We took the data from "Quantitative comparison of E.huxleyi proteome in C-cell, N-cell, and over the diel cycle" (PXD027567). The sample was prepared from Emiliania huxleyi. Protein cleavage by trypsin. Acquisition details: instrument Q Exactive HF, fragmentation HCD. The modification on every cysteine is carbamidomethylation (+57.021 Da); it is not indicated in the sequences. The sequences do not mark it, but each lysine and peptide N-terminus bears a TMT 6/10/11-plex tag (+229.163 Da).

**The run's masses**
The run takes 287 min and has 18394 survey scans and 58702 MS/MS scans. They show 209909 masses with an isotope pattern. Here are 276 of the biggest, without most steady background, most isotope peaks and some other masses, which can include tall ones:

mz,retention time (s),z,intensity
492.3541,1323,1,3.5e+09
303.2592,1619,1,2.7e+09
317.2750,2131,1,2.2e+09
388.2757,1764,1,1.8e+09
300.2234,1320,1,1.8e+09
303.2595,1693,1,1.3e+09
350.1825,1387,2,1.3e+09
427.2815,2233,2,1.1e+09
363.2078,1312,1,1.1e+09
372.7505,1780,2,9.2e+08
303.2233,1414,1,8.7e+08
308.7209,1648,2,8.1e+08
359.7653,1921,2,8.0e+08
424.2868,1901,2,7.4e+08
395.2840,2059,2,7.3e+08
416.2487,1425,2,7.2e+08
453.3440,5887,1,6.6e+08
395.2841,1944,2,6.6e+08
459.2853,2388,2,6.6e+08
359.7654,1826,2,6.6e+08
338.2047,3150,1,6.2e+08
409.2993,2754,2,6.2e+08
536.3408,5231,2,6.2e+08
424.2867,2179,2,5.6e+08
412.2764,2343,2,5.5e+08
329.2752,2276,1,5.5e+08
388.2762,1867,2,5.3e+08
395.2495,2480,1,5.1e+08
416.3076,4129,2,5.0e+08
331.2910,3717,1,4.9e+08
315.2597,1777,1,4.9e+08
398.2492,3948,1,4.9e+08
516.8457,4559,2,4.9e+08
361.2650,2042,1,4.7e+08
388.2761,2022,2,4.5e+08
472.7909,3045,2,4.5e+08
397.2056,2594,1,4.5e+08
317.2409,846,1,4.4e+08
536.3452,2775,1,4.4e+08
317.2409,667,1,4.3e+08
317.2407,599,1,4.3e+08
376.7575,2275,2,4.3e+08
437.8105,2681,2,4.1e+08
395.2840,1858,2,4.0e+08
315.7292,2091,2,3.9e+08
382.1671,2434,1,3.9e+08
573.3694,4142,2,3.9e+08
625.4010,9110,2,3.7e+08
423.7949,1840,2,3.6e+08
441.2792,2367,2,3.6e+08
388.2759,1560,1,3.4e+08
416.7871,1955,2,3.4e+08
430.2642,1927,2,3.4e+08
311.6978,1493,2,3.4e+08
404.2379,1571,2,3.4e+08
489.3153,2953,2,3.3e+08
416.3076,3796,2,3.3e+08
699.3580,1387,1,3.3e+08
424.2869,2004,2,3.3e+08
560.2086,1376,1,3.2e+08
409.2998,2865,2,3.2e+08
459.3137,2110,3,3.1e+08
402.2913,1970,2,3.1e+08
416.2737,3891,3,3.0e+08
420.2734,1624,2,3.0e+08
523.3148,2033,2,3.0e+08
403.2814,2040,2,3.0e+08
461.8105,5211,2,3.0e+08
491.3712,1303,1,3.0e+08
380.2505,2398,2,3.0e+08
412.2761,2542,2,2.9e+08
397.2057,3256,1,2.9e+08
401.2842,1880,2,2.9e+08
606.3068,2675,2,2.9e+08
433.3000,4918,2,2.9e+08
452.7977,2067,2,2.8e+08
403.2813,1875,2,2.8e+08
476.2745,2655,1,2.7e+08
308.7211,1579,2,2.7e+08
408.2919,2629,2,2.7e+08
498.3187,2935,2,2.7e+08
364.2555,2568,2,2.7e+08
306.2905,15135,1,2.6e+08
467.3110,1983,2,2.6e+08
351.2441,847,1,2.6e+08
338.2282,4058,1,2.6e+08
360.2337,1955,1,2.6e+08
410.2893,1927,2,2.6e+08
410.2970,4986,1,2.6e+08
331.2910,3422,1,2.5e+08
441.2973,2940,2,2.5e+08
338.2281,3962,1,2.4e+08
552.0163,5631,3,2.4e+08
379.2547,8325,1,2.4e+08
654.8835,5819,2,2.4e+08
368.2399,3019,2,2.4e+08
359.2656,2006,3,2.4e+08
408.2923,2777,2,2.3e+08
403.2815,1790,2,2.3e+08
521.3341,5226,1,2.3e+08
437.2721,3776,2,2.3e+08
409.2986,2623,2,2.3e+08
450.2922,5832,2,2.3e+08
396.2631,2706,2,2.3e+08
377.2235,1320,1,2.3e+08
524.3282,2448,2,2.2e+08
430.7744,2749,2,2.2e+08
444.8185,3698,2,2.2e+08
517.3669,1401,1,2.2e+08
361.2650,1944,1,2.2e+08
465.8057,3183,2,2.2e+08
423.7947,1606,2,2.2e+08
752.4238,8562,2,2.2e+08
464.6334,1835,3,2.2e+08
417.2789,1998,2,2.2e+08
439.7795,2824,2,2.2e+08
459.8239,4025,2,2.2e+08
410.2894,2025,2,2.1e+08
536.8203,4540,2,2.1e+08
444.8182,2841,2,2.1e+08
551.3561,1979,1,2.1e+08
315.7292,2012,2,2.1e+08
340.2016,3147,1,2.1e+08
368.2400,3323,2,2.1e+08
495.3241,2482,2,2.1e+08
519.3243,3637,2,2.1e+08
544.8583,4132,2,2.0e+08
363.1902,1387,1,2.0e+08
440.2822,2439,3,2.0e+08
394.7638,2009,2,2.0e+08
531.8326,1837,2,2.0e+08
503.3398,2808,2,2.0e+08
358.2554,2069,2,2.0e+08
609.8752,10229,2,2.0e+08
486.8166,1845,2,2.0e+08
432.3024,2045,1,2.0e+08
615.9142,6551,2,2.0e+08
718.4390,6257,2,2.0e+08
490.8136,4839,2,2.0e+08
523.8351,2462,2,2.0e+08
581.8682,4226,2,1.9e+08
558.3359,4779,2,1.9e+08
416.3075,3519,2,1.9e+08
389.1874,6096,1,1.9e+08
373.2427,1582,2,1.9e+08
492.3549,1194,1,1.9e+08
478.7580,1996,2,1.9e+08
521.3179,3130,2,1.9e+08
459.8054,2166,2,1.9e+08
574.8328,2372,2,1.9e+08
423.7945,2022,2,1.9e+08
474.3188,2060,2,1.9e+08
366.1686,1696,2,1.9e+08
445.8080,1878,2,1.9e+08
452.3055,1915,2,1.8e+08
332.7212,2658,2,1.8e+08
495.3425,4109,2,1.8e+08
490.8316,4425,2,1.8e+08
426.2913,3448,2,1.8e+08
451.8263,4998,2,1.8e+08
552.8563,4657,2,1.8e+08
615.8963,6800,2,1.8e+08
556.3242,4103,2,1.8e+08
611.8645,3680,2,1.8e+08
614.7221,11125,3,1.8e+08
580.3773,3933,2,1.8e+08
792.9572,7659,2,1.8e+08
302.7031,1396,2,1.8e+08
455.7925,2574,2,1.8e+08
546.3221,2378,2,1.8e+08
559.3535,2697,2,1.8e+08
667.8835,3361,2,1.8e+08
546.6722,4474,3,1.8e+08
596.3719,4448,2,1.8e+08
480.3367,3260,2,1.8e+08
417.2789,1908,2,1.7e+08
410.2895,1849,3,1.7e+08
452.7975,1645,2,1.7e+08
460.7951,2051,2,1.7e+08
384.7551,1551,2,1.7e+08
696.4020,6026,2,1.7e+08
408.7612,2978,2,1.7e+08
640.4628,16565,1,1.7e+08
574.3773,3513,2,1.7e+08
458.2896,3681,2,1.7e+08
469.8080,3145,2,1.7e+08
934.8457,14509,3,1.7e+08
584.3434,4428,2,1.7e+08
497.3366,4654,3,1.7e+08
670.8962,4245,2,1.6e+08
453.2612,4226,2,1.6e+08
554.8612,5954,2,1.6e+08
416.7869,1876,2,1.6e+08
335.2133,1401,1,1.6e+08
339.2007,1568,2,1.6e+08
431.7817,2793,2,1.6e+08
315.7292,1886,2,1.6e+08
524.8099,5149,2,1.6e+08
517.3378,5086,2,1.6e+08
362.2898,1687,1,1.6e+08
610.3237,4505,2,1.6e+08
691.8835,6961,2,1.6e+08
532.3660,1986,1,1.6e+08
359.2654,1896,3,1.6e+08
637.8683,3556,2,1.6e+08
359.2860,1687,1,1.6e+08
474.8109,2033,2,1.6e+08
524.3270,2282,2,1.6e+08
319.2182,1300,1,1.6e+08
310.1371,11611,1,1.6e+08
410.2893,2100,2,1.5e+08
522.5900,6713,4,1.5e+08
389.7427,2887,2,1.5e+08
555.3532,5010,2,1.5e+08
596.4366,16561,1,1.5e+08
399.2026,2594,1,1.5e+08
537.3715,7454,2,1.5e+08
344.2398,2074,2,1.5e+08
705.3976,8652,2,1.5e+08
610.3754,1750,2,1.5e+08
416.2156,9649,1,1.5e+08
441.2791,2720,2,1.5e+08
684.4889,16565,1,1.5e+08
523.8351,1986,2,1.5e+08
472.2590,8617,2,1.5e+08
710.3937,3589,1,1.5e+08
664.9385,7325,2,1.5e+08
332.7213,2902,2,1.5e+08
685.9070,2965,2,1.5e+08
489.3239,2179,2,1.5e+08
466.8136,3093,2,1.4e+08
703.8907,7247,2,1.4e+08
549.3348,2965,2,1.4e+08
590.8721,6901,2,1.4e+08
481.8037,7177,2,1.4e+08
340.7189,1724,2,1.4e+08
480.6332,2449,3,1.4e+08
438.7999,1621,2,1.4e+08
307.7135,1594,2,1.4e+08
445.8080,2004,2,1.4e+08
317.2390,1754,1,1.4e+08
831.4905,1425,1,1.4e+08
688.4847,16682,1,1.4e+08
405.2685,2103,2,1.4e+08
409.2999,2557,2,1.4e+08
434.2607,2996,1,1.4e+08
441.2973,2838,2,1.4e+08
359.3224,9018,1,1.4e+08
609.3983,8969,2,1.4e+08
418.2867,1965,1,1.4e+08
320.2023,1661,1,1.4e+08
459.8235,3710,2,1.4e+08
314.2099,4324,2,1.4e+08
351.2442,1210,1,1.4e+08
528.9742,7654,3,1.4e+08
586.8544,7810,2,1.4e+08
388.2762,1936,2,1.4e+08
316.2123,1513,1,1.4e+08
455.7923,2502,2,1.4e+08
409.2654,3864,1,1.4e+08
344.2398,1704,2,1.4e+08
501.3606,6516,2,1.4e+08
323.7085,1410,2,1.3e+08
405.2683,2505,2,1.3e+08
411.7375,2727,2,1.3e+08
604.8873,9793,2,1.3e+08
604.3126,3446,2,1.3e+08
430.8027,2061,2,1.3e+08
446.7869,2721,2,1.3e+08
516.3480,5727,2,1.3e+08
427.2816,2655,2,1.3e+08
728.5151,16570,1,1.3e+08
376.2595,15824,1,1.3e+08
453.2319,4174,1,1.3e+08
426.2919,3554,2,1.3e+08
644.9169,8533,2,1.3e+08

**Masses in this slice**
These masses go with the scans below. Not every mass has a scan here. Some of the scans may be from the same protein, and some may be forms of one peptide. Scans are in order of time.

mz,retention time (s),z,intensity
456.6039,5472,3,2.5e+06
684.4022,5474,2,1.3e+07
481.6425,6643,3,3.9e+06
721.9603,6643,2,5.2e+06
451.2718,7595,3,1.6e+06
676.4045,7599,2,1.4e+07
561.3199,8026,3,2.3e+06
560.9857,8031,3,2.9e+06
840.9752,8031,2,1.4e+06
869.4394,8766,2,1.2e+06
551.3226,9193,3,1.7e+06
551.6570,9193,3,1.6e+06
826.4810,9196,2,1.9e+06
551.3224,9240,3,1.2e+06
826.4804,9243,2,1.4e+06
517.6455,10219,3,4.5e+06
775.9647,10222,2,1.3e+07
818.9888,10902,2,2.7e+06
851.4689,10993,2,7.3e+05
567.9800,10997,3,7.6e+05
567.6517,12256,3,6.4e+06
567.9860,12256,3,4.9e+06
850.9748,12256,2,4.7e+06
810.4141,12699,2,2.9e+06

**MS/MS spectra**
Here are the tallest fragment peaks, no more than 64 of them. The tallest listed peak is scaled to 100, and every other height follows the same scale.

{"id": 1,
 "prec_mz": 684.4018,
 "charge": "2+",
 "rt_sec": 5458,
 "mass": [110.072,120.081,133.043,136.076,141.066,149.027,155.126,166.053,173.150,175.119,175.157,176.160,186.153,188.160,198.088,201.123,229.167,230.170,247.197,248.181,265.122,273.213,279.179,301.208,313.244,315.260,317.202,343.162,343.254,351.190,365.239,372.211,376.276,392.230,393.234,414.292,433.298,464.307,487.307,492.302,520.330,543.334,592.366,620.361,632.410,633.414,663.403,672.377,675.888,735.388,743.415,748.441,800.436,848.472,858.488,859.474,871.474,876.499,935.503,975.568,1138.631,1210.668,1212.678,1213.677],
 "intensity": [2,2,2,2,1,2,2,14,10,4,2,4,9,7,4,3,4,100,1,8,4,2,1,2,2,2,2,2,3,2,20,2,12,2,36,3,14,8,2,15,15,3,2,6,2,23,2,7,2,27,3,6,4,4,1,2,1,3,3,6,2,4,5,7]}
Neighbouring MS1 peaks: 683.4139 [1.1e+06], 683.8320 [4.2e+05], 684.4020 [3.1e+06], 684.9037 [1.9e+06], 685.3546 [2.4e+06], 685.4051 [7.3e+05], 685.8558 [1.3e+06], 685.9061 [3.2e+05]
Assignments: 376.276 [y1]; 433.298 [y2]; 520.330 [y3]; 633.414 [y4]; 748.441 [y5]; 876.499 [y6]; 975.568 [y7]; 393.234 [b1]; 492.302 [b2]; 620.361 [b3]; 735.388 [b4]; 848.472 [b5]; 935.503 [b6]; 858.488 [y6-18]; 859.474 [y6-17]; 365.239 [a1]; 464.307 [a2]; 592.366 [a3]; 675.888 [precursor-17^2+]; 201.123 [internal LS]; 343.162 [internal VQD]; 136.076 [immonium Y]; 230.170 [tag ion]
Match: YVQDLSGK
Assignment confidence: confident
From: ABC transporter domain-containing protein (EMIHUDRAFT_437166, R1DEZ0)

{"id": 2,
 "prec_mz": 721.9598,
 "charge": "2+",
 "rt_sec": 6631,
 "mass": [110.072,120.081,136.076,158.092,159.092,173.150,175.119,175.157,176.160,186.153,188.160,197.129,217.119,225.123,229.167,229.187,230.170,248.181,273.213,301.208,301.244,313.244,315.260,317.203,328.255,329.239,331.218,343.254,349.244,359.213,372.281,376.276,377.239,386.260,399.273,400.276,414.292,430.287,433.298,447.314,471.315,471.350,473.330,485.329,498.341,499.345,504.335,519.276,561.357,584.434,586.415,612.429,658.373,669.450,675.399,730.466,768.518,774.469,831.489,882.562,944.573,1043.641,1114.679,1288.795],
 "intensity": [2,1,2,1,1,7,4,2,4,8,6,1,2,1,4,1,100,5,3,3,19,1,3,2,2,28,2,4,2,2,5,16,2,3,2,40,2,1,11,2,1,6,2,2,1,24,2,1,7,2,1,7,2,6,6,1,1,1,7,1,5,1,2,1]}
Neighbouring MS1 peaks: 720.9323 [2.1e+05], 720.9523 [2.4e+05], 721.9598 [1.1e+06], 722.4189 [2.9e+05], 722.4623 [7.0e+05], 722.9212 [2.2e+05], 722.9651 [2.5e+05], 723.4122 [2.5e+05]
Assignments: 376.276 [y1]; 433.298 [y2]; 504.335 [y3]; 561.357 [y4]; 675.399 [y5]; 774.469 [y6]; 831.489 [y7]; 944.573 [y8]; 1043.641 [y9]; 1114.679 [y10]; 329.239 [b1]; 400.276 [b2]; 499.345 [b3]; 612.429 [b4]; 669.450 [b5]; 768.518 [b6]; 882.562 [b7]; 658.373 [y5-17]; 301.244 [a1]; 372.281 [a2]; 471.350 [a3]; 584.434 [a4]; 230.170 [tag ion]
Match: VAVIGVNGAGK
Assignment confidence: confident
From: ABC transporter domain-containing protein (EMIHUDRAFT_437166, R1DEZ0)

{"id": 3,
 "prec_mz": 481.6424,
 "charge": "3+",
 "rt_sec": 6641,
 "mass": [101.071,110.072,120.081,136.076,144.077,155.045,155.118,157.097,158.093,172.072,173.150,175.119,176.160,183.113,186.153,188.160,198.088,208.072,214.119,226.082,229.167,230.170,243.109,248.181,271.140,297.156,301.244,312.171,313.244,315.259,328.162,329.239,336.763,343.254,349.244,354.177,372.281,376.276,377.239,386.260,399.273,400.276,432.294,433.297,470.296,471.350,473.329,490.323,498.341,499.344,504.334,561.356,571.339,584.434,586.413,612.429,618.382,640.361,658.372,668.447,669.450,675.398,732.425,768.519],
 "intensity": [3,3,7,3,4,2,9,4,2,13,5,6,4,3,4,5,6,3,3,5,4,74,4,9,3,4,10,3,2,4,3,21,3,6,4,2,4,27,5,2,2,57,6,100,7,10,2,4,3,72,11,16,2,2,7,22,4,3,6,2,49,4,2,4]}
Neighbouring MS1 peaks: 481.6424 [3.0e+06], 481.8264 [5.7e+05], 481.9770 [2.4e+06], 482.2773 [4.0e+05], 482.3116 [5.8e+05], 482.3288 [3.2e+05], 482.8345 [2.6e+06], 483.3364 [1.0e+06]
Same neutral mass as scan 2, at another charge and at about the same time. Shared peaks include that scan's b4, b5, b6, y1, y2, y3, y4 and y5.
Assignments: 376.276 [y1]; 433.297 [y2]; 504.334 [y3]; 561.356 [y4]; 675.398 [y5]; 329.239 [b1]; 400.276 [b2]; 499.344 [b3]; 612.429 [b4]; 669.450 [b5]; 768.519 [b6]; 658.372 [y5-17]; 301.244 [a1]; 372.281 [a2]; 471.350 [a3]; 584.434 [a4]; 144.077 [internal NG-28]; 157.097 [internal GV]; 172.072 [internal NG]; 214.119 [internal VN]; 243.109 [internal NGA]; 271.140 [internal GVN]; 328.162 [internal GVNG]; 230.170 [tag ion]
Match: VAVIGVNGAGK
Assignment confidence: confident
From: ABC transporter domain-containing protein (EMIHUDRAFT_437166, R1DEZ0)

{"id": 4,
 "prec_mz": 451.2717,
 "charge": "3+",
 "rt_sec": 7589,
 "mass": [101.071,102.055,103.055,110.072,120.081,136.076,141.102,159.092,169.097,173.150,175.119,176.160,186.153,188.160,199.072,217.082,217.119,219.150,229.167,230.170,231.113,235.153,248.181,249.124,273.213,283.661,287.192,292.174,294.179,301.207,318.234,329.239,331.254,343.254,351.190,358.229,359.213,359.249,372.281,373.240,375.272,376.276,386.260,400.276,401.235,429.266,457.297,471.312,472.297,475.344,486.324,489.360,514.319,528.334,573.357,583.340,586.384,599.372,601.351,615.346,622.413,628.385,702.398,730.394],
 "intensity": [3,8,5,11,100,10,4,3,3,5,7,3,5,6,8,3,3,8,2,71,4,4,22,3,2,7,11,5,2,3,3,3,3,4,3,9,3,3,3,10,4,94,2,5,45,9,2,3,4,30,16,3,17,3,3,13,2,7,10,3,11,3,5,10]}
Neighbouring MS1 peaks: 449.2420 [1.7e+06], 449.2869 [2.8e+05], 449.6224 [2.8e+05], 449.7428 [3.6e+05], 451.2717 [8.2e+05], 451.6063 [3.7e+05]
Assignments: 376.276 [y1]; 475.344 [y2]; 622.413 [y3]; 287.192 [b1]; 401.235 [b2]; 514.319 [b3]; 601.351 [b4]; 730.394 [b5]; 359.249 [y1-17]; 583.340 [b4-18]; 373.240 [a2]; 486.324 [a3]; 573.357 [a4]; 702.398 [a5]; 199.072 [internal SE-18]; 217.082 [internal SE]; 102.055 [immonium E]; 120.081 [immonium F]; 230.170 [tag ion]
Match: GNLSEFVK
Assignment confidence: confident
From: ABC transporter domain-containing protein (EMIHUDRAFT_437166, R1DEZ0)

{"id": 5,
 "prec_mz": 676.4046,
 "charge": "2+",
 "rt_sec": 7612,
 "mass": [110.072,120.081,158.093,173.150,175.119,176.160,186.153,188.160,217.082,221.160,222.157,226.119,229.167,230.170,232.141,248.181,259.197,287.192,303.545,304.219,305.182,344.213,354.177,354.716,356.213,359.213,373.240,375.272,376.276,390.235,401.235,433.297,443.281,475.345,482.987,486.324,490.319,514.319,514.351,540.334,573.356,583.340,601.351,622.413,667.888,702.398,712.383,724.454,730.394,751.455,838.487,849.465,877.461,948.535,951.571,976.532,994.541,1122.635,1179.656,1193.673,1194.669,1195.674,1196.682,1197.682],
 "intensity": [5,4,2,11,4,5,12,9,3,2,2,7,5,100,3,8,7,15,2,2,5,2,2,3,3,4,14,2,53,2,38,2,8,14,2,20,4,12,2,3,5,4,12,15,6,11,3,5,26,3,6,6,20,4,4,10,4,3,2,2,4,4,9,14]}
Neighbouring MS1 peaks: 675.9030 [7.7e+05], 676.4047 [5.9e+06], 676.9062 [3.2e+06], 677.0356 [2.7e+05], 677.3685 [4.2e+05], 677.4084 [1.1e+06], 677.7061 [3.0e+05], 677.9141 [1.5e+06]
Same neutral mass as scan 4, at another charge and at about the same time. Recurring here: that scan's b1, b2, b3, b4, b5, y1, y2 and y3.
Assignments: 376.276 [y1]; 475.345 [y2]; 622.413 [y3]; 751.455 [y4]; 838.487 [y5]; 951.571 [y6]; 287.192 [b1]; 401.235 [b2]; 514.319 [b3]; 601.351 [b4]; 730.394 [b5]; 877.461 [b6]; 976.532 [b7]; 583.340 [b4-18]; 712.383 [b5-18]; 259.197 [a1]; 373.240 [a2]; 486.324 [a3]; 573.356 [a4]; 702.398 [a5]; 849.465 [a6]; 948.535 [a7]; 667.888 [precursor-17^2+]; 217.082 [internal SE]; 120.081 [immonium F]; 230.170 [tag ion]
Match: GNLSEFVK
Assignment confidence: confident
From: ABC transporter domain-containing protein (EMIHUDRAFT_437166, R1DEZ0)

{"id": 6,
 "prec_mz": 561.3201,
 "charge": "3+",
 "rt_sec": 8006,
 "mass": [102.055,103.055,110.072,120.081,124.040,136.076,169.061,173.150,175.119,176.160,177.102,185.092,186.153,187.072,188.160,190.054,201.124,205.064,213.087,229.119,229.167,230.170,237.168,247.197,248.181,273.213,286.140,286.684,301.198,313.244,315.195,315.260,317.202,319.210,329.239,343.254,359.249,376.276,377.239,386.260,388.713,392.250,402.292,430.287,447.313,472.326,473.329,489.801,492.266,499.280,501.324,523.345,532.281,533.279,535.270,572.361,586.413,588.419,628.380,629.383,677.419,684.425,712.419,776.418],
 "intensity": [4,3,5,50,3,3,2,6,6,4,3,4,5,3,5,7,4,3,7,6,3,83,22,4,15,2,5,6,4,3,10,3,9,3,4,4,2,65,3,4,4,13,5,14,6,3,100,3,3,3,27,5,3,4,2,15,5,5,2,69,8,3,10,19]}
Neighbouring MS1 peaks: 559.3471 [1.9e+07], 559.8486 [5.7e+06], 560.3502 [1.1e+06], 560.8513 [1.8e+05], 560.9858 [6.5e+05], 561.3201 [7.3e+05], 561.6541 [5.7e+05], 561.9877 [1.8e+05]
Assignments: 376.276 [y1]; 473.329 [y2]; 237.168 [y2^2+]; 677.419 [y4]; 317.202 [b1]; 430.287 [b2]; 501.324 [b3]; 572.361 [b4]; 629.383 [b5]; 776.418 [b6]; 359.249 [y1-17]; 712.419 [b6-64]; 402.292 [a2]; 169.061 [internal EG-18]; 187.072 [internal EG]; 201.124 [internal VE-28]; 205.064 [internal GM[Oxidation]]; 229.119 [internal VE]; 286.140 [internal VEG]; 102.055 [immonium E]; 120.081 [immonium F]; 230.170 [tag ion]
Match: SIAAGM[Oxidation]VEGFPK via the M+1 peak
Assignment confidence: confident
From: ABC transporter domain-containing protein (EMIHUDRAFT_437166, R1DEZ0)

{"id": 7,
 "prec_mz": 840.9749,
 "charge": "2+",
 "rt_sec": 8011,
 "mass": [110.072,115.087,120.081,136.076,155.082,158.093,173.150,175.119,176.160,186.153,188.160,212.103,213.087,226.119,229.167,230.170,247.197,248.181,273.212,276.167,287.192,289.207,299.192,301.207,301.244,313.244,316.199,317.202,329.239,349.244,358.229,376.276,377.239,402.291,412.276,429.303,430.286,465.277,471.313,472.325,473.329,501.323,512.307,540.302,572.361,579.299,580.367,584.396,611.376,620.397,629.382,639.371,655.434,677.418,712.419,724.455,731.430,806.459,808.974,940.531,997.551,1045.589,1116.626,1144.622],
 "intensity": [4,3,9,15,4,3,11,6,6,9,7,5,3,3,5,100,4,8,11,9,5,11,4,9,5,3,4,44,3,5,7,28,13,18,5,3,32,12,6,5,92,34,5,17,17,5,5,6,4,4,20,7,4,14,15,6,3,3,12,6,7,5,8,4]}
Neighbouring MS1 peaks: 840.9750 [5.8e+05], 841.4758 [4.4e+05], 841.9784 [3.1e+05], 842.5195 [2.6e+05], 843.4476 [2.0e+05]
Assignments: 376.276 [y1]; 473.329 [y2]; 620.397 [y3]; 677.418 [y4]; 806.459 [y5]; 317.202 [b1]; 430.286 [b2]; 501.323 [b3]; 572.361 [b4]; 629.382 [b5]; 1045.589 [y8-64]; 1116.626 [y9-64]; 412.276 [b2-18]; 611.376 [b5-18]; 712.419 [b6-64]; 940.531 [b8-64]; 997.551 [b9-64]; 1144.622 [b10-64]; 289.207 [a1]; 402.291 [a2]; 808.974 [precursor-64^2+]; 120.081 [immonium F]; 230.170 [tag ion]
Match: SIAAGM[Oxidation]VEGFPK
Assignment confidence: confident
From: ABC transporter domain-containing protein (EMIHUDRAFT_437166, R1DEZ0)

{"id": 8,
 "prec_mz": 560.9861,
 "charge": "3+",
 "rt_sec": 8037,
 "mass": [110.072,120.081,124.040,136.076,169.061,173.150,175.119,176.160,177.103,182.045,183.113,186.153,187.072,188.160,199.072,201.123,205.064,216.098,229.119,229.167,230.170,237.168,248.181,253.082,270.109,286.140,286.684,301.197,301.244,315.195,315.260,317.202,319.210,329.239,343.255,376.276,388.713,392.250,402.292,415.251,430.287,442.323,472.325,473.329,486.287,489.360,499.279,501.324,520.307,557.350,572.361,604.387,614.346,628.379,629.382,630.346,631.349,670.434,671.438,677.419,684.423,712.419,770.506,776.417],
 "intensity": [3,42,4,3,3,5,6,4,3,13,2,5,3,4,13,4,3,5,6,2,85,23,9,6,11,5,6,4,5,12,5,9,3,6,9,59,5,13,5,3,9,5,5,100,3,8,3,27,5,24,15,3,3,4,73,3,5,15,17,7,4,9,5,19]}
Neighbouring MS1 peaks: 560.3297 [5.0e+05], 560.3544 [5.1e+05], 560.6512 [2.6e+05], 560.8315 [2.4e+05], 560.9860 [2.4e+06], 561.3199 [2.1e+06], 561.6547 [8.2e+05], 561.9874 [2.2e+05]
The same neutral mass as scan 7, in a different charge state and at about the same time. Shared peaks include that scan's b1, b2, b3, b4, b5, y1, y2 and y4.
Assignments: 376.276 [y1]; 473.329 [y2]; 237.168 [y2^2+]; 677.419 [y4]; 317.202 [b1]; 430.287 [b2]; 501.324 [b3]; 572.361 [b4]; 629.382 [b5]; 776.417 [b6]; 712.419 [b6-64]; 402.292 [a2]; 169.061 [internal EG-18]; 187.072 [internal EG]; 201.123 [internal VE-28]; 205.064 [internal GM[Oxidation]]; 229.119 [internal VE]; 286.140 [internal VEG]; 120.081 [immonium F]; 230.170 [tag ion]
Match: SIAAGM[Oxidation]VEGFPK
Assignment confidence: confident
From: ABC transporter domain-containing protein (EMIHUDRAFT_437166, R1DEZ0)

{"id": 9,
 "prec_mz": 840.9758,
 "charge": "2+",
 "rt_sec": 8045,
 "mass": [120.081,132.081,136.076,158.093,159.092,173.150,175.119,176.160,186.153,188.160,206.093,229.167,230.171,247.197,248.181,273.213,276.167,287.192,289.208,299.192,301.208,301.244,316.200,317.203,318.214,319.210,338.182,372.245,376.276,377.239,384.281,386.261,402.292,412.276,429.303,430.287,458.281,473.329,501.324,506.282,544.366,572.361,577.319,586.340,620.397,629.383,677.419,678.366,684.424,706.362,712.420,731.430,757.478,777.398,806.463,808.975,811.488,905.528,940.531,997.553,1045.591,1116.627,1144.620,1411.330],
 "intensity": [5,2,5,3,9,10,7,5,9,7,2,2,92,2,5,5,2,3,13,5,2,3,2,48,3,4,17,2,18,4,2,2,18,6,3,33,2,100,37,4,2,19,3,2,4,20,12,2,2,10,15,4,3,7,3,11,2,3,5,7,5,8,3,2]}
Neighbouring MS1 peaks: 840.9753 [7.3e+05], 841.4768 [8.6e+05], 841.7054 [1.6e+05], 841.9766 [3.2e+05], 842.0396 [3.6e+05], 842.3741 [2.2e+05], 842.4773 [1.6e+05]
The same neutral mass as scan 8, in a different charge state and at about the same time. Recurring here: that scan's b1, b2, b3, b4, b5, y1, y2 and y4.
Assignments: 376.276 [y1]; 473.329 [y2]; 620.397 [y3]; 677.419 [y4]; 806.463 [y5]; 905.528 [y6]; 317.203 [b1]; 430.287 [b2]; 501.324 [b3]; 572.361 [b4]; 629.383 [b5]; 1045.591 [y8-64]; 1116.627 [y9-64]; 412.276 [b2-18]; 712.420 [b6-64]; 811.488 [b7-64]; 940.531 [b8-64]; 997.553 [b9-64]; 1144.620 [b10-64]; 289.208 [a1]; 402.292 [a2]; 544.366 [a4]; 808.975 [precursor-64^2+]; 120.081 [immonium F]; 230.171 [tag ion]
Match: SIAAGM[Oxidation]VEGFPK
Assignment confidence: confident
From: ABC transporter domain-containing protein (EMIHUDRAFT_437166, R1DEZ0)

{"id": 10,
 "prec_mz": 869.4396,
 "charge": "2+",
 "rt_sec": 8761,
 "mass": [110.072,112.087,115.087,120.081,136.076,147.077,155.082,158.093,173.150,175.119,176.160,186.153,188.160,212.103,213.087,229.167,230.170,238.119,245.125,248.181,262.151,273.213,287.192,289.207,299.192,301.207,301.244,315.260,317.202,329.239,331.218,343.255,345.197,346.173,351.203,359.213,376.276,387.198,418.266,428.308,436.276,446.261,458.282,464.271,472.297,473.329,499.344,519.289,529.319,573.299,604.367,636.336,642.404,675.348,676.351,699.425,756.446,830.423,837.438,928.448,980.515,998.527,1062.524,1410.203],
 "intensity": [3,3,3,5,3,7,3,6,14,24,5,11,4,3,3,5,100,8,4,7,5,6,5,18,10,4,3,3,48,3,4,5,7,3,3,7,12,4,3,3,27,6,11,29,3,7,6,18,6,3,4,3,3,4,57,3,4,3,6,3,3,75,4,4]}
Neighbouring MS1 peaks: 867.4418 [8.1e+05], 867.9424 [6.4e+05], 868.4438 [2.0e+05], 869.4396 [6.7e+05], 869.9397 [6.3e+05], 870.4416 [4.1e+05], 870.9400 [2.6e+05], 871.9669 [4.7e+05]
Assignments: 175.119 [y1]; 262.151 [y2]; 519.289 [y5]; 1062.524 [y10]; 317.202 [b1]; 464.271 [b2]; 676.351 [b4]; 830.423 [b6]; 158.093 [y1-17]; 245.125 [y2-17]; 346.173 [y3-17]; 998.527 [y10-64]; 446.261 [b2-18]; 289.207 [a1]; 436.276 [a2]; 837.438 [precursor-64^2+]; 112.087 [immonium R-17]; 120.081 [immonium F]; 230.170 [tag ion]
Match: SFPDPGM[Oxidation]LEGVTSR
Assignment confidence: confident
From: ABC transporter domain-containing protein (EMIHUDRAFT_437166, R1DEZ0)

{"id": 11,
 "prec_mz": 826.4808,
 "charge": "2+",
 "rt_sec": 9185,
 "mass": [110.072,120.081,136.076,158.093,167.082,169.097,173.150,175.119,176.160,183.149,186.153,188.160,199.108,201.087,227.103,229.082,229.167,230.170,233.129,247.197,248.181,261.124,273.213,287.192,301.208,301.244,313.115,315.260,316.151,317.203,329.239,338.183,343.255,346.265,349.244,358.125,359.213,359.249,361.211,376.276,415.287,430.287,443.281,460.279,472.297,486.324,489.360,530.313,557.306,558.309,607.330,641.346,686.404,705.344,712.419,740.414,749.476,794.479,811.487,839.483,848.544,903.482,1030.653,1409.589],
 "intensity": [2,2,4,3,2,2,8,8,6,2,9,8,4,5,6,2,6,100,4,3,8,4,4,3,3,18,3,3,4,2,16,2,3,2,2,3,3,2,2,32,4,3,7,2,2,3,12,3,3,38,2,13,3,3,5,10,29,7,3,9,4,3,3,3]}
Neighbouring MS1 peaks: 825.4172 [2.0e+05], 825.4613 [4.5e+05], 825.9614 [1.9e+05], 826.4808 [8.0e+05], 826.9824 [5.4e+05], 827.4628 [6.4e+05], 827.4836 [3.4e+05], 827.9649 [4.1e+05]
Assignments: 376.276 [y1]; 489.360 [y2]; 749.476 [y4]; 848.544 [y5]; 329.239 [b1]; 443.281 [b2]; 558.309 [b3]; 705.344 [b4]; 903.482 [b6]; 359.249 [y1-17]; 1030.653 [y7-64]; 641.346 [b4-64]; 740.414 [b5-64]; 839.483 [b6-64]; 301.244 [a1]; 415.287 [a2]; 530.313 [a3]; 794.479 [precursor-64^2+]; 136.076 [immonium Y]; 230.170 [tag ion]
Match: VNDM[Oxidation]VVPYLK
Assignment confidence: confident
From: ABC transporter domain-containing protein (EMIHUDRAFT_437166, R1DEZ0)

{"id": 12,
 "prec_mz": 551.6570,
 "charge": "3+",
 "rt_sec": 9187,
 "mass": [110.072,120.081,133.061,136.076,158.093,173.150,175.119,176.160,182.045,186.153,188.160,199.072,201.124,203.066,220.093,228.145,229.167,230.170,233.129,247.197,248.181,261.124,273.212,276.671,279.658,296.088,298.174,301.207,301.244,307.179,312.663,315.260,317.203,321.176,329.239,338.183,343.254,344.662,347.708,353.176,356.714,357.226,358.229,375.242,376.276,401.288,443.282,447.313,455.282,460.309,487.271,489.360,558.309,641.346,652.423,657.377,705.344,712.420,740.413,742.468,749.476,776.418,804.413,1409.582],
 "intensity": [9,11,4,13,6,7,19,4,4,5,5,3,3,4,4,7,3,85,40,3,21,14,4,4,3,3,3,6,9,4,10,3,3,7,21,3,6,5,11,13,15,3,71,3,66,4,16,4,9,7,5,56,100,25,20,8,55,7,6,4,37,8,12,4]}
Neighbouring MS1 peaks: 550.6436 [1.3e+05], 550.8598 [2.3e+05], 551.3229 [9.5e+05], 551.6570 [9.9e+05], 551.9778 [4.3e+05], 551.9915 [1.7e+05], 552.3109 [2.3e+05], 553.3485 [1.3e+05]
Assignments: 376.276 [y1]; 489.360 [y2]; 652.423 [y3]; 749.476 [y4]; 375.242 [y4^2+]; 329.239 [b1]; 443.282 [b2]; 558.309 [b3]; 705.344 [b4]; 804.413 [b5]; 641.346 [b4-64]; 740.413 [b5-64]; 301.244 [a1]; 776.418 [a5]; 233.129 [internal PY-28]; 261.124 [internal PY]; 136.076 [immonium Y]; 230.170 [tag ion]
Match: VNDM[Oxidation]VVPYLK via the M+1 peak
Assignment confidence: confident
From: ABC transporter domain-containing protein (EMIHUDRAFT_437166, R1DEZ0)

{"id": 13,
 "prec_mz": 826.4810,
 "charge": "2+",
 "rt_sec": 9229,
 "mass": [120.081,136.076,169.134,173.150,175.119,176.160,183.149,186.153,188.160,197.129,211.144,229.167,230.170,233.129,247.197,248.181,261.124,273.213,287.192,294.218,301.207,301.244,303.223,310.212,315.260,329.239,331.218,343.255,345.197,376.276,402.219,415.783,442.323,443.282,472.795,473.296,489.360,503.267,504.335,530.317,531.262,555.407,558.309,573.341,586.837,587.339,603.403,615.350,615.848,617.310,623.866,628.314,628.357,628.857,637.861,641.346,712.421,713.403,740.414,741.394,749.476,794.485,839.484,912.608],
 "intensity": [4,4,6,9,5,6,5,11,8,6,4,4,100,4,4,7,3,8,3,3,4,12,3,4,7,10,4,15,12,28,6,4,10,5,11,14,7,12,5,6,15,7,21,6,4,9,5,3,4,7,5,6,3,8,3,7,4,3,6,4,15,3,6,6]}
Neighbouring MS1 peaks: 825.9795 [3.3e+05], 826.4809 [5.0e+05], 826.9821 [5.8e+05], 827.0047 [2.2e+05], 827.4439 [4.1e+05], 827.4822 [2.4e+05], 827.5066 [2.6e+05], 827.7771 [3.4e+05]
The same precursor as scan 11. Shared peaks include scan 11's b1, b2, b3, y1, y2 and y4.
Assignments: 376.276 [y1]; 489.360 [y2]; 749.476 [y4]; 329.239 [b1]; 443.282 [b2]; 558.309 [b3]; 641.346 [b4-64]; 740.414 [b5-64]; 839.484 [b6-64]; 301.244 [a1]; 530.317 [a3]; 794.485 [precursor-64^2+]; 136.076 [immonium Y]; 230.170 [tag ion]
Match: VNDM[Oxidation]VVPYLK
Assignment confidence: confident
From: ABC transporter domain-containing protein (EMIHUDRAFT_437166, R1DEZ0)

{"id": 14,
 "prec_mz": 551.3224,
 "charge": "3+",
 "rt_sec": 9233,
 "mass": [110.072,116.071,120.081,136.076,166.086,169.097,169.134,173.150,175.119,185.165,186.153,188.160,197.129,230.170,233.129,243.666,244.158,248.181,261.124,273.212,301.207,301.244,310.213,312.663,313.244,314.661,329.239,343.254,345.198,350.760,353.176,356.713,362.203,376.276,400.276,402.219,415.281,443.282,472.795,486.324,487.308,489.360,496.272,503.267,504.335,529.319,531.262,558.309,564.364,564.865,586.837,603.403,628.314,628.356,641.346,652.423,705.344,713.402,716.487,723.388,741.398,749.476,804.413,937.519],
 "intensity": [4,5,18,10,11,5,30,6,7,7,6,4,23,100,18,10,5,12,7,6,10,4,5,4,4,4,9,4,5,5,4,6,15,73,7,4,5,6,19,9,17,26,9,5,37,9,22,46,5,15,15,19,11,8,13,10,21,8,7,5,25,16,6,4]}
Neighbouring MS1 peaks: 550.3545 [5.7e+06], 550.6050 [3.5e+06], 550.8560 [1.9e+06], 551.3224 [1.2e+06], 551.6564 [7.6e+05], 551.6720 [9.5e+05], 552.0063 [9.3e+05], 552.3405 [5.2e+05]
Same neutral mass as scan 11, in a different charge state. The peaks in common include scan 11's b1, b2, b3, b4, y1, y2 and y4.
Assignments: 376.276 [y1]; 489.360 [y2]; 652.423 [y3]; 749.476 [y4]; 329.239 [b1]; 443.282 [b2]; 558.309 [b3]; 705.344 [b4]; 804.413 [b5]; 641.346 [b4-64]; 301.244 [a1]; 136.076 [immonium Y]; 230.170 [tag ion]
Match: VNDM[Oxidation]VVPYLK
Assignment confidence: confident
From: ABC transporter domain-containing protein (EMIHUDRAFT_437166, R1DEZ0)

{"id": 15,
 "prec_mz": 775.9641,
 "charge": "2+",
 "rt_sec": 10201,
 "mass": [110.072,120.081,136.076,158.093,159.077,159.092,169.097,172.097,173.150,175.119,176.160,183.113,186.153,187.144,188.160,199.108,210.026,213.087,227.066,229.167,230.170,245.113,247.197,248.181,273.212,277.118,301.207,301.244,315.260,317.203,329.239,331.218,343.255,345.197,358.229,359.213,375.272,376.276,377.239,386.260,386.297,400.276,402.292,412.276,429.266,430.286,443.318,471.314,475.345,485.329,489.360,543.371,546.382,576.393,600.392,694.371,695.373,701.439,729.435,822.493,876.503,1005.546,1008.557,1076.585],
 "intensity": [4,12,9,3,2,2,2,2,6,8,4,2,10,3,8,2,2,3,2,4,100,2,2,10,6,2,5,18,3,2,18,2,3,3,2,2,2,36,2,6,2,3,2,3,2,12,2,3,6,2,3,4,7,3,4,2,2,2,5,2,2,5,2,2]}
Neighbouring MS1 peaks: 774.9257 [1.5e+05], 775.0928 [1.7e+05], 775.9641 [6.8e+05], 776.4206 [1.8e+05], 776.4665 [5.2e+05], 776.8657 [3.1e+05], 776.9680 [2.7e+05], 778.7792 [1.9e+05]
Assignments: 376.276 [y1]; 475.345 [y2]; 546.382 [y3]; 822.493 [y5]; 1008.557 [y7]; 329.239 [b1]; 430.286 [b2]; 543.371 [b3]; 600.392 [b4]; 729.435 [b5]; 876.503 [b6]; 1005.546 [b7]; 1076.585 [b8]; 412.276 [b2-18]; 301.244 [a1]; 402.292 [a2]; 701.439 [a5]; 120.081 [immonium F]; 230.170 [tag ion]
Match: VTLGEFEAVK
Assignment confidence: confident
From: ABC transporter domain-containing protein (EMIHUDRAFT_437166, R1DEZ0)

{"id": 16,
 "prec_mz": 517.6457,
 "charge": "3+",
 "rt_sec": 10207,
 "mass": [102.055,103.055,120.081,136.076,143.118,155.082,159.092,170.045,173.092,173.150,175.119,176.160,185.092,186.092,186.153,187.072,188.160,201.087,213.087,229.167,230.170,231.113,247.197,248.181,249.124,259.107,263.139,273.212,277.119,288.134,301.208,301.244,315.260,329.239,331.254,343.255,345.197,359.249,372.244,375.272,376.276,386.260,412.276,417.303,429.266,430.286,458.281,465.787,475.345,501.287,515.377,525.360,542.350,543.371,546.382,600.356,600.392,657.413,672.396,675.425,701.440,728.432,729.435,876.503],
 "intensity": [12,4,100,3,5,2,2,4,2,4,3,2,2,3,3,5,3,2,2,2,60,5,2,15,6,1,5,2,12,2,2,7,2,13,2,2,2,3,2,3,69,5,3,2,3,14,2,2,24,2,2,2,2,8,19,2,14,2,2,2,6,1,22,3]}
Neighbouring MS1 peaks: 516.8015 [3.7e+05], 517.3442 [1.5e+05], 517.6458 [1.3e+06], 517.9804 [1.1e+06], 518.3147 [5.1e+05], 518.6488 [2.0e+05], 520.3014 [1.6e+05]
Same neutral mass as scan 15, in a different charge state and at about the same time. Shared peaks include scan 15's b2, b3, b4, b5, b6, y1, y2 and y3.
Assignments: 376.276 [y1]; 475.345 [y2]; 546.382 [y3]; 675.425 [y4]; 329.239 [b1]; 430.286 [b2]; 543.371 [b3]; 600.392 [b4]; 729.435 [b5]; 876.503 [b6]; 359.249 [y1-17]; 657.413 [y4-18]; 412.276 [b2-18]; 525.360 [b3-18]; 301.244 [a1]; 515.377 [a3]; 701.440 [a5]; 173.092 [internal EA-28]; 187.072 [internal GE]; 201.087 [internal EA]; 249.124 [internal EF-28]; 259.107 [internal EF-18]; 277.119 [internal EF]; 102.055 [immonium E]; 120.081 [immonium F]; 230.170 [tag ion]
Match: VTLGEFEAVK
Assignment confidence: confident
From: ABC transporter domain-containing protein (EMIHUDRAFT_437166, R1DEZ0)

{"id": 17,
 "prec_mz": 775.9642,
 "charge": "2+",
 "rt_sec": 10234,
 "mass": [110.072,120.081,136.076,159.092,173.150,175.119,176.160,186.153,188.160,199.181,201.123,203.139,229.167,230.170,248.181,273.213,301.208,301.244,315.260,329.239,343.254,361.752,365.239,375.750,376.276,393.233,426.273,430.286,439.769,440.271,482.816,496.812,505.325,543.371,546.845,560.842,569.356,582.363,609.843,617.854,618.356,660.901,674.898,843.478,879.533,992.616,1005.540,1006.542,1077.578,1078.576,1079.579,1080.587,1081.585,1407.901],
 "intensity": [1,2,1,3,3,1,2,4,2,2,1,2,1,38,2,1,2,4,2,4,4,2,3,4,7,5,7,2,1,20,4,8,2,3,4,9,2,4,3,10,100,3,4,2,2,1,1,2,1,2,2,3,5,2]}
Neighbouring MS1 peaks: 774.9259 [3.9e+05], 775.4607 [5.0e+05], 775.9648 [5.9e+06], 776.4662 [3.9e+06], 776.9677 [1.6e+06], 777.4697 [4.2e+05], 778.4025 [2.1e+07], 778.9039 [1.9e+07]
The same precursor as scan 15. Shared peaks include that scan's b1, b2, b3, b7 and y1.
Assignments: 376.276 [y1]; 329.239 [b1]; 430.286 [b2]; 543.371 [b3]; 1005.540 [b7]; 301.244 [a1]; 120.081 [immonium F]; 230.170 [tag ion]
Match: VTLGEFEAVK
Assignment confidence: fairly confident
From: ABC transporter domain-containing protein (EMIHUDRAFT_437166, R1DEZ0)

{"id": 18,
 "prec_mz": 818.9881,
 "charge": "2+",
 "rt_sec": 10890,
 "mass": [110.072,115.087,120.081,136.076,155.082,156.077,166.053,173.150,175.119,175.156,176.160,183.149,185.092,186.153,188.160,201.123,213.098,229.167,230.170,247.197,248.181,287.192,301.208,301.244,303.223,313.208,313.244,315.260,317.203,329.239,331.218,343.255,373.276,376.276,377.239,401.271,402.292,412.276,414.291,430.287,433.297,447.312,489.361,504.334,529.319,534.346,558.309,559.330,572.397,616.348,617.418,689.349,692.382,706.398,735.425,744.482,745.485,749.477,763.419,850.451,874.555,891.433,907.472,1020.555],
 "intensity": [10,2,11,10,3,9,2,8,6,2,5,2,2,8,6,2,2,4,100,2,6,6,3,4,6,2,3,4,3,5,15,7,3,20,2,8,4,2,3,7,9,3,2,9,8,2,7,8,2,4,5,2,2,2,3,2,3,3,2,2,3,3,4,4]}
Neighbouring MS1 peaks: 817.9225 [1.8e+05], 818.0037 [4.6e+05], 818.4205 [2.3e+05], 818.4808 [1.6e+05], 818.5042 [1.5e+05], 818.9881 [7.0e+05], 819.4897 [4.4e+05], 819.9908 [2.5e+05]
Assignments: 376.276 [y1]; 489.361 [y2]; 749.477 [y4]; 329.239 [b1]; 558.309 [b3]; 689.349 [b4]; 301.244 [a1]; 136.076 [immonium Y]; 230.170 [tag ion]
Match: VNDMVVPYLK via the M+1 peak
Assignment confidence: tentative
From: ABC transporter domain-containing protein (EMIHUDRAFT_437166, R1DEZ0), if the peptide is right

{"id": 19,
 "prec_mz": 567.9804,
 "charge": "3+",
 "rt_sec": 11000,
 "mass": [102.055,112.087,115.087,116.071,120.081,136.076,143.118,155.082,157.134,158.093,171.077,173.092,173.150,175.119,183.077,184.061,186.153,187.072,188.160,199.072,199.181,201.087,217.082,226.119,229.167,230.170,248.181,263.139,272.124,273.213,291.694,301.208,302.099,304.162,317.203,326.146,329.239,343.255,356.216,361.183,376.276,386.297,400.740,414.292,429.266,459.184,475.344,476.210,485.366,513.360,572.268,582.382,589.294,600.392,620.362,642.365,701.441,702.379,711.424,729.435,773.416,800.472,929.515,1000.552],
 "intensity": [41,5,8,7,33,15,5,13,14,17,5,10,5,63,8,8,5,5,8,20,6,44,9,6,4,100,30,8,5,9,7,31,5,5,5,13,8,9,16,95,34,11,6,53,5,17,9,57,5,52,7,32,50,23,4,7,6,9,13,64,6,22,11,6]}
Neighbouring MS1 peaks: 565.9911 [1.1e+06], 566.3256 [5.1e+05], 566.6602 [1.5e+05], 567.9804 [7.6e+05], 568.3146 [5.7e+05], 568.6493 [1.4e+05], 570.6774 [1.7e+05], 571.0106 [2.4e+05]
Assignments: 175.119 [y1]; 304.162 [y2]; 361.183 [y3]; 476.210 [y4]; 589.294 [y5]; 702.379 [y6]; 773.416 [y7]; 301.208 [b1]; 414.292 [b2]; 513.360 [b3]; 600.392 [b4]; 729.435 [b5]; 800.472 [b6]; 929.515 [b7]; 1000.552 [b8]; 158.093 [y1-17]; 459.184 [y4-17]; 572.268 [y5-17]; 582.382 [b4-18]; 711.424 [b5-18]; 273.213 [a1]; 386.297 [a2]; 485.366 [a3]; 701.441 [a5]; 173.092 [internal EA-28]; 183.077 [internal EA-18]; 187.072 [internal GE]; 199.072 [internal SE-18]; 201.087 [internal EA]; 217.082 [internal SE]; 272.124 [internal AEA]; 302.099 [internal N[Deamidated]GE]; 102.055 [immonium E]; 112.087 [immonium R-17]; 230.170 [tag ion]
Match: AIVSEAEAIIN[Deamidated]GER
Assignment confidence: confident
From: ABC transporter domain-containing protein (EMIHUDRAFT_437166, R1DEZ0)

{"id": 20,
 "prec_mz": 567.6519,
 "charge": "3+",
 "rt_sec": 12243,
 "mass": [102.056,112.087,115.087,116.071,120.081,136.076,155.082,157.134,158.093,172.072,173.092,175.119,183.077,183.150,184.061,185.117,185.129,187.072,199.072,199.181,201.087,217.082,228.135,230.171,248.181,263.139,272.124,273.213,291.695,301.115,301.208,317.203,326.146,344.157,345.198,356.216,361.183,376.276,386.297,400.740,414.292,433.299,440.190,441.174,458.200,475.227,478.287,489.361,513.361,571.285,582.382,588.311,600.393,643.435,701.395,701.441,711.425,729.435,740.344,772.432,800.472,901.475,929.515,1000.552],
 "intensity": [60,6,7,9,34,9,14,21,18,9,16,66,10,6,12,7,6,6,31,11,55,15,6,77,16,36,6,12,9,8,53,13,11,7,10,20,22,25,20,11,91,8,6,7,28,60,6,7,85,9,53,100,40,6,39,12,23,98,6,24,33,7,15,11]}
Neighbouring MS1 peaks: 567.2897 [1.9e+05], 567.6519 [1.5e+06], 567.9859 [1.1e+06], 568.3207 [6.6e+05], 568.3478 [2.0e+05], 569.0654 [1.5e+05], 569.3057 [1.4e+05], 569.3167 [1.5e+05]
Relative to scan 19, the neutral mass is about 0.99 Da lighter. The peaks in common include that scan's b3, b4, b5, b6, b7, b8, y1 and y3. Moved by the same mass: that scan's y4 to 475.227, y5 to 588.311, y6 to 701.395, y7 to 772.432.
Assignments: 175.119 [y1]; 361.183 [y3]; 475.227 [y4]; 588.311 [y5]; 701.395 [y6]; 772.432 [y7]; 901.475 [y8]; 301.208 [b1]; 414.292 [b2]; 513.361 [b3]; 600.393 [b4]; 729.435 [b5]; 800.472 [b6]; 929.515 [b7]; 1000.552 [b8]; 158.093 [y1-17]; 344.157 [y3-17]; 458.200 [y4-17]; 571.285 [y5-17]; 582.382 [b4-18]; 711.425 [b5-18]; 273.213 [a1]; 386.297 [a2]; 701.441 [a5]; 157.134 [internal AI-28]; 172.072 [internal NG]; 173.092 [internal EA-28]; 183.077 [internal EA-18]; 185.129 [internal AI]; 187.072 [internal GE]; 199.072 [internal SE-18]; 201.087 [internal EA]; 217.082 [internal SE]; 228.135 [internal IN]; 272.124 [internal AEA]; 301.115 [internal NGE]; 102.056 [immonium E]; 112.087 [immonium R-17]; 230.171 [tag ion]
Match: AIVSEAEAIINGER
Assignment confidence: confident
From: ABC transporter domain-containing protein (EMIHUDRAFT_437166, R1DEZ0)

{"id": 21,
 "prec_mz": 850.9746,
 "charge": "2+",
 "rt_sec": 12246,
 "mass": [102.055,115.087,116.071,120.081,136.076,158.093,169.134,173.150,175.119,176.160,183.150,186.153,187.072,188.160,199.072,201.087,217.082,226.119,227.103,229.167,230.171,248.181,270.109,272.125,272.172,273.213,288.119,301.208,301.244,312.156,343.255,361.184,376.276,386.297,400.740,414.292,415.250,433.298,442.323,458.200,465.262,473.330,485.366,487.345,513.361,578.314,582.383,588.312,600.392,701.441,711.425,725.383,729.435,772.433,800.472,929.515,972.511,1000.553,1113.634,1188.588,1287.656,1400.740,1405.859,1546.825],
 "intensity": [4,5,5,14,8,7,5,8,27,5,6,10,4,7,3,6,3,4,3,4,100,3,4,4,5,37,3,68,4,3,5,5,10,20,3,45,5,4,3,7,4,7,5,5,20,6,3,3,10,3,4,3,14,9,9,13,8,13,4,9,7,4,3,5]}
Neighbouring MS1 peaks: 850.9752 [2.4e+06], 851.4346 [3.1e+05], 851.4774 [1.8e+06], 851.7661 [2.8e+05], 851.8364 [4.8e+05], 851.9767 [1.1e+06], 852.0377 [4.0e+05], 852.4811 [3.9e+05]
The same neutral mass as scan 20, in a different charge state and at about the same time. The peaks in common include scan 20's b5, b6, b7, b8, y1, y3, y5 and y7.
Assignments: 175.119 [y1]; 361.184 [y3]; 588.312 [y5]; 772.433 [y7]; 972.511 [y9]; 1188.588 [y11]; 1287.656 [y12]; 1400.740 [y13]; 301.208 [b1]; 414.292 [b2]; 513.361 [b3]; 600.392 [b4]; 729.435 [b5]; 800.472 [b6]; 929.515 [b7]; 1000.553 [b8]; 1113.634 [b9]; 158.093 [y1-17]; 458.200 [y4-17]; 582.383 [b4-18]; 711.425 [b5-18]; 273.213 [a1]; 386.297 [a2]; 485.366 [a3]; 701.441 [a5]; 187.072 [internal GE]; 199.072 [internal SE-18]; 201.087 [internal EA]; 217.082 [internal SE]; 270.109 [internal SEA-18]; 272.125 [internal AEA]; 288.119 [internal SEA]; 102.055 [immonium E]; 230.171 [tag ion]
Match: AIVSEAEAIINGER
Assignment confidence: confident
From: ABC transporter domain-containing protein (EMIHUDRAFT_437166, R1DEZ0)

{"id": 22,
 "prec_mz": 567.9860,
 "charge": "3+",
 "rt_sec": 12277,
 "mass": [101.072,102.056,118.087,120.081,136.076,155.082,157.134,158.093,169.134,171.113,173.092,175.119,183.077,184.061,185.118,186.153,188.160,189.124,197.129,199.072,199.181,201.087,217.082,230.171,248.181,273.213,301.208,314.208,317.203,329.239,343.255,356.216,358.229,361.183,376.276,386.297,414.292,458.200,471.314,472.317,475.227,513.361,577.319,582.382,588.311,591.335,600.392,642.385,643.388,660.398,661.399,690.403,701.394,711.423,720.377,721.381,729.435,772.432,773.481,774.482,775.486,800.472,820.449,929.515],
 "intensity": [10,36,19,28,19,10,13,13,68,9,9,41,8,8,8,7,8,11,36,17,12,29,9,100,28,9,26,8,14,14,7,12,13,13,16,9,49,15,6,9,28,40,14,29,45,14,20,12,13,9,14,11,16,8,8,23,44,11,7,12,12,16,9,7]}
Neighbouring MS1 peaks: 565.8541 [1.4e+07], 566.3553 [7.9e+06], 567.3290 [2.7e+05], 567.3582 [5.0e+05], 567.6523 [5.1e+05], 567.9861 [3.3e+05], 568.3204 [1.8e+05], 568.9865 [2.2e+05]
Assignments: 175.119 [y1]; 361.183 [y3]; 475.227 [y4]; 588.311 [y5]; 701.394 [y6]; 772.432 [y7]; 301.208 [b1]; 414.292 [b2]; 513.361 [b3]; 600.392 [b4]; 729.435 [b5]; 800.472 [b6]; 929.515 [b7]; 158.093 [y1-17]; 458.200 [y4-17]; 582.382 [b4-18]; 711.423 [b5-18]; 273.213 [a1]; 386.297 [a2]; 102.056 [immonium E]; 230.171 [tag ion]
Match: AIVSEAEAIINGER via the M+1 peak
Assignment confidence: confident
From: ABC transporter domain-containing protein (EMIHUDRAFT_437166, R1DEZ0)

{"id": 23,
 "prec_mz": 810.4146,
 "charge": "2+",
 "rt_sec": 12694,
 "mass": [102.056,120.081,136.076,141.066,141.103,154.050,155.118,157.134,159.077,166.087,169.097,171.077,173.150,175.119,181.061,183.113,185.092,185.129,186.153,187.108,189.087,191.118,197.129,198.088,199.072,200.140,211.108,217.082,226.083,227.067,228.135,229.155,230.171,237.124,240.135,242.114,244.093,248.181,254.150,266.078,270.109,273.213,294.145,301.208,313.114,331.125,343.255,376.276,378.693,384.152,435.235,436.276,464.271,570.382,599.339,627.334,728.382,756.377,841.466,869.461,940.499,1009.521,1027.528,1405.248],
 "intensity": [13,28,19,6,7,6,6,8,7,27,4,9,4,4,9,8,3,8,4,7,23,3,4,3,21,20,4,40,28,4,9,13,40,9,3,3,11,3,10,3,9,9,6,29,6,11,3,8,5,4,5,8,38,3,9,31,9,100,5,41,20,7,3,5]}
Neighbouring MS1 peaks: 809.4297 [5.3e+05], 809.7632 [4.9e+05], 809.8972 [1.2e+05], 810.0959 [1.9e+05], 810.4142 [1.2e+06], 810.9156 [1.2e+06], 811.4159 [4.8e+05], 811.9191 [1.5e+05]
Assignments: 166.087 [y1]; 237.124 [y2]; 301.208 [b1]; 464.271 [b2]; 627.334 [b3]; 756.377 [b4]; 869.461 [b5]; 940.499 [b6]; 1027.528 [b7]; 1009.521 [b7-18]; 273.213 [a1]; 436.276 [a2]; 599.339 [a3]; 728.382 [a4]; 841.466 [a5]; 141.066 [internal AS-18]; 157.134 [internal LA-28]; 159.077 [internal AS]; 185.129 [internal LA]; 189.087 [internal SE-28]; 199.072 [internal SE-18]; 200.140 [internal NI-28]; 217.082 [internal SE]; 226.083 [internal EN-18]; 228.135 [internal NI]; 244.093 [internal EN]; 313.114 [internal SEN-18]; 331.125 [internal SEN]; 102.056 [immonium E]; 120.081 [immonium F]; 136.076 [immonium Y]; 230.171 [tag ion]
Match: AYYELASENIAF
Assignment confidence: confident
From: ABC transporter domain-containing protein (EMIHUDRAFT_437166, R1DEZ0)

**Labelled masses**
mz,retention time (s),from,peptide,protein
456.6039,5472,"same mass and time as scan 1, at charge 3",YVQDLSGK,ABC transporter domain-containing protein (R1DEZ0)
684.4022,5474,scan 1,YVQDLSGK,ABC transporter domain-containing protein (R1DEZ0)
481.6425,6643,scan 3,VAVIGVNGAGK,ABC transporter domain-containing protein (R1DEZ0)
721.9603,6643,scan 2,VAVIGVNGAGK,ABC transporter domain-containing protein (R1DEZ0)
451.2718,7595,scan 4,GNLSEFVK,ABC transporter domain-containing protein (R1DEZ0)
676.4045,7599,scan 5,GNLSEFVK,ABC transporter domain-containing protein (R1DEZ0)
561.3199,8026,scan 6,SIAAGM[Oxidation]VEGFPK via the M+1 peak,ABC transporter domain-containing protein (R1DEZ0)
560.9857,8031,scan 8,SIAAGM[Oxidation]VEGFPK,ABC transporter domain-containing protein (R1DEZ0)
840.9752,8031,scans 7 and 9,SIAAGM[Oxidation]VEGFPK,ABC transporter domain-containing protein (R1DEZ0)
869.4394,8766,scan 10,SFPDPGM[Oxidation]LEGVTSR,ABC transporter domain-containing protein (R1DEZ0)
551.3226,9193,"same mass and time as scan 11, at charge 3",VNDM[Oxidation]VVPYLK,ABC transporter domain-containing protein (R1DEZ0)
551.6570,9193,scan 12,VNDM[Oxidation]VVPYLK via the M+1 peak,ABC transporter domain-containing protein (R1DEZ0)
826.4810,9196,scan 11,VNDM[Oxidation]VVPYLK,ABC transporter domain-containing protein (R1DEZ0)
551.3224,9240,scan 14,VNDM[Oxidation]VVPYLK,ABC transporter domain-containing protein (R1DEZ0)
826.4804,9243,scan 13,VNDM[Oxidation]VVPYLK,ABC transporter domain-containing protein (R1DEZ0)
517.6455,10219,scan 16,VTLGEFEAVK,ABC transporter domain-containing protein (R1DEZ0)
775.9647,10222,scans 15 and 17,VTLGEFEAVK,ABC transporter domain-containing protein (R1DEZ0)
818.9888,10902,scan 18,VNDMVVPYLK via the M+1 peak (uncertain),"ABC transporter domain-containing protein (R1DEZ0), if the peptide is right"
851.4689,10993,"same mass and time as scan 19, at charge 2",AIVSEAEAIIN[Deamidated]GER,ABC transporter domain-containing protein (R1DEZ0)
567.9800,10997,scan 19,AIVSEAEAIIN[Deamidated]GER,ABC transporter domain-containing protein (R1DEZ0)
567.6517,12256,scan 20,AIVSEAEAIINGER,ABC transporter domain-containing protein (R1DEZ0)
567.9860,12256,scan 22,AIVSEAEAIINGER via the M+1 peak,ABC transporter domain-containing protein (R1DEZ0)
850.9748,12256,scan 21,AIVSEAEAIINGER,ABC transporter domain-containing protein (R1DEZ0)
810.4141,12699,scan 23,AYYELASENIAF,ABC transporter domain-containing protein (R1DEZ0)

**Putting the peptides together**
- Scans 1, 2, 3, 4, 5, 6, 7, 8, 9, 10, 11, 12, 13, 14, 15, 16, 17, 19, 20, 21, 22 and 23: 9 peptides of ABC transporter domain-containing protein (EMIHUDRAFT_437166, R1DEZ0). These scans cover residues 301-310, 355-378, 449-460, 558-565, 600-607, 614-639 and 674-684 of its 1041 residues. Scan 18 may belong here too.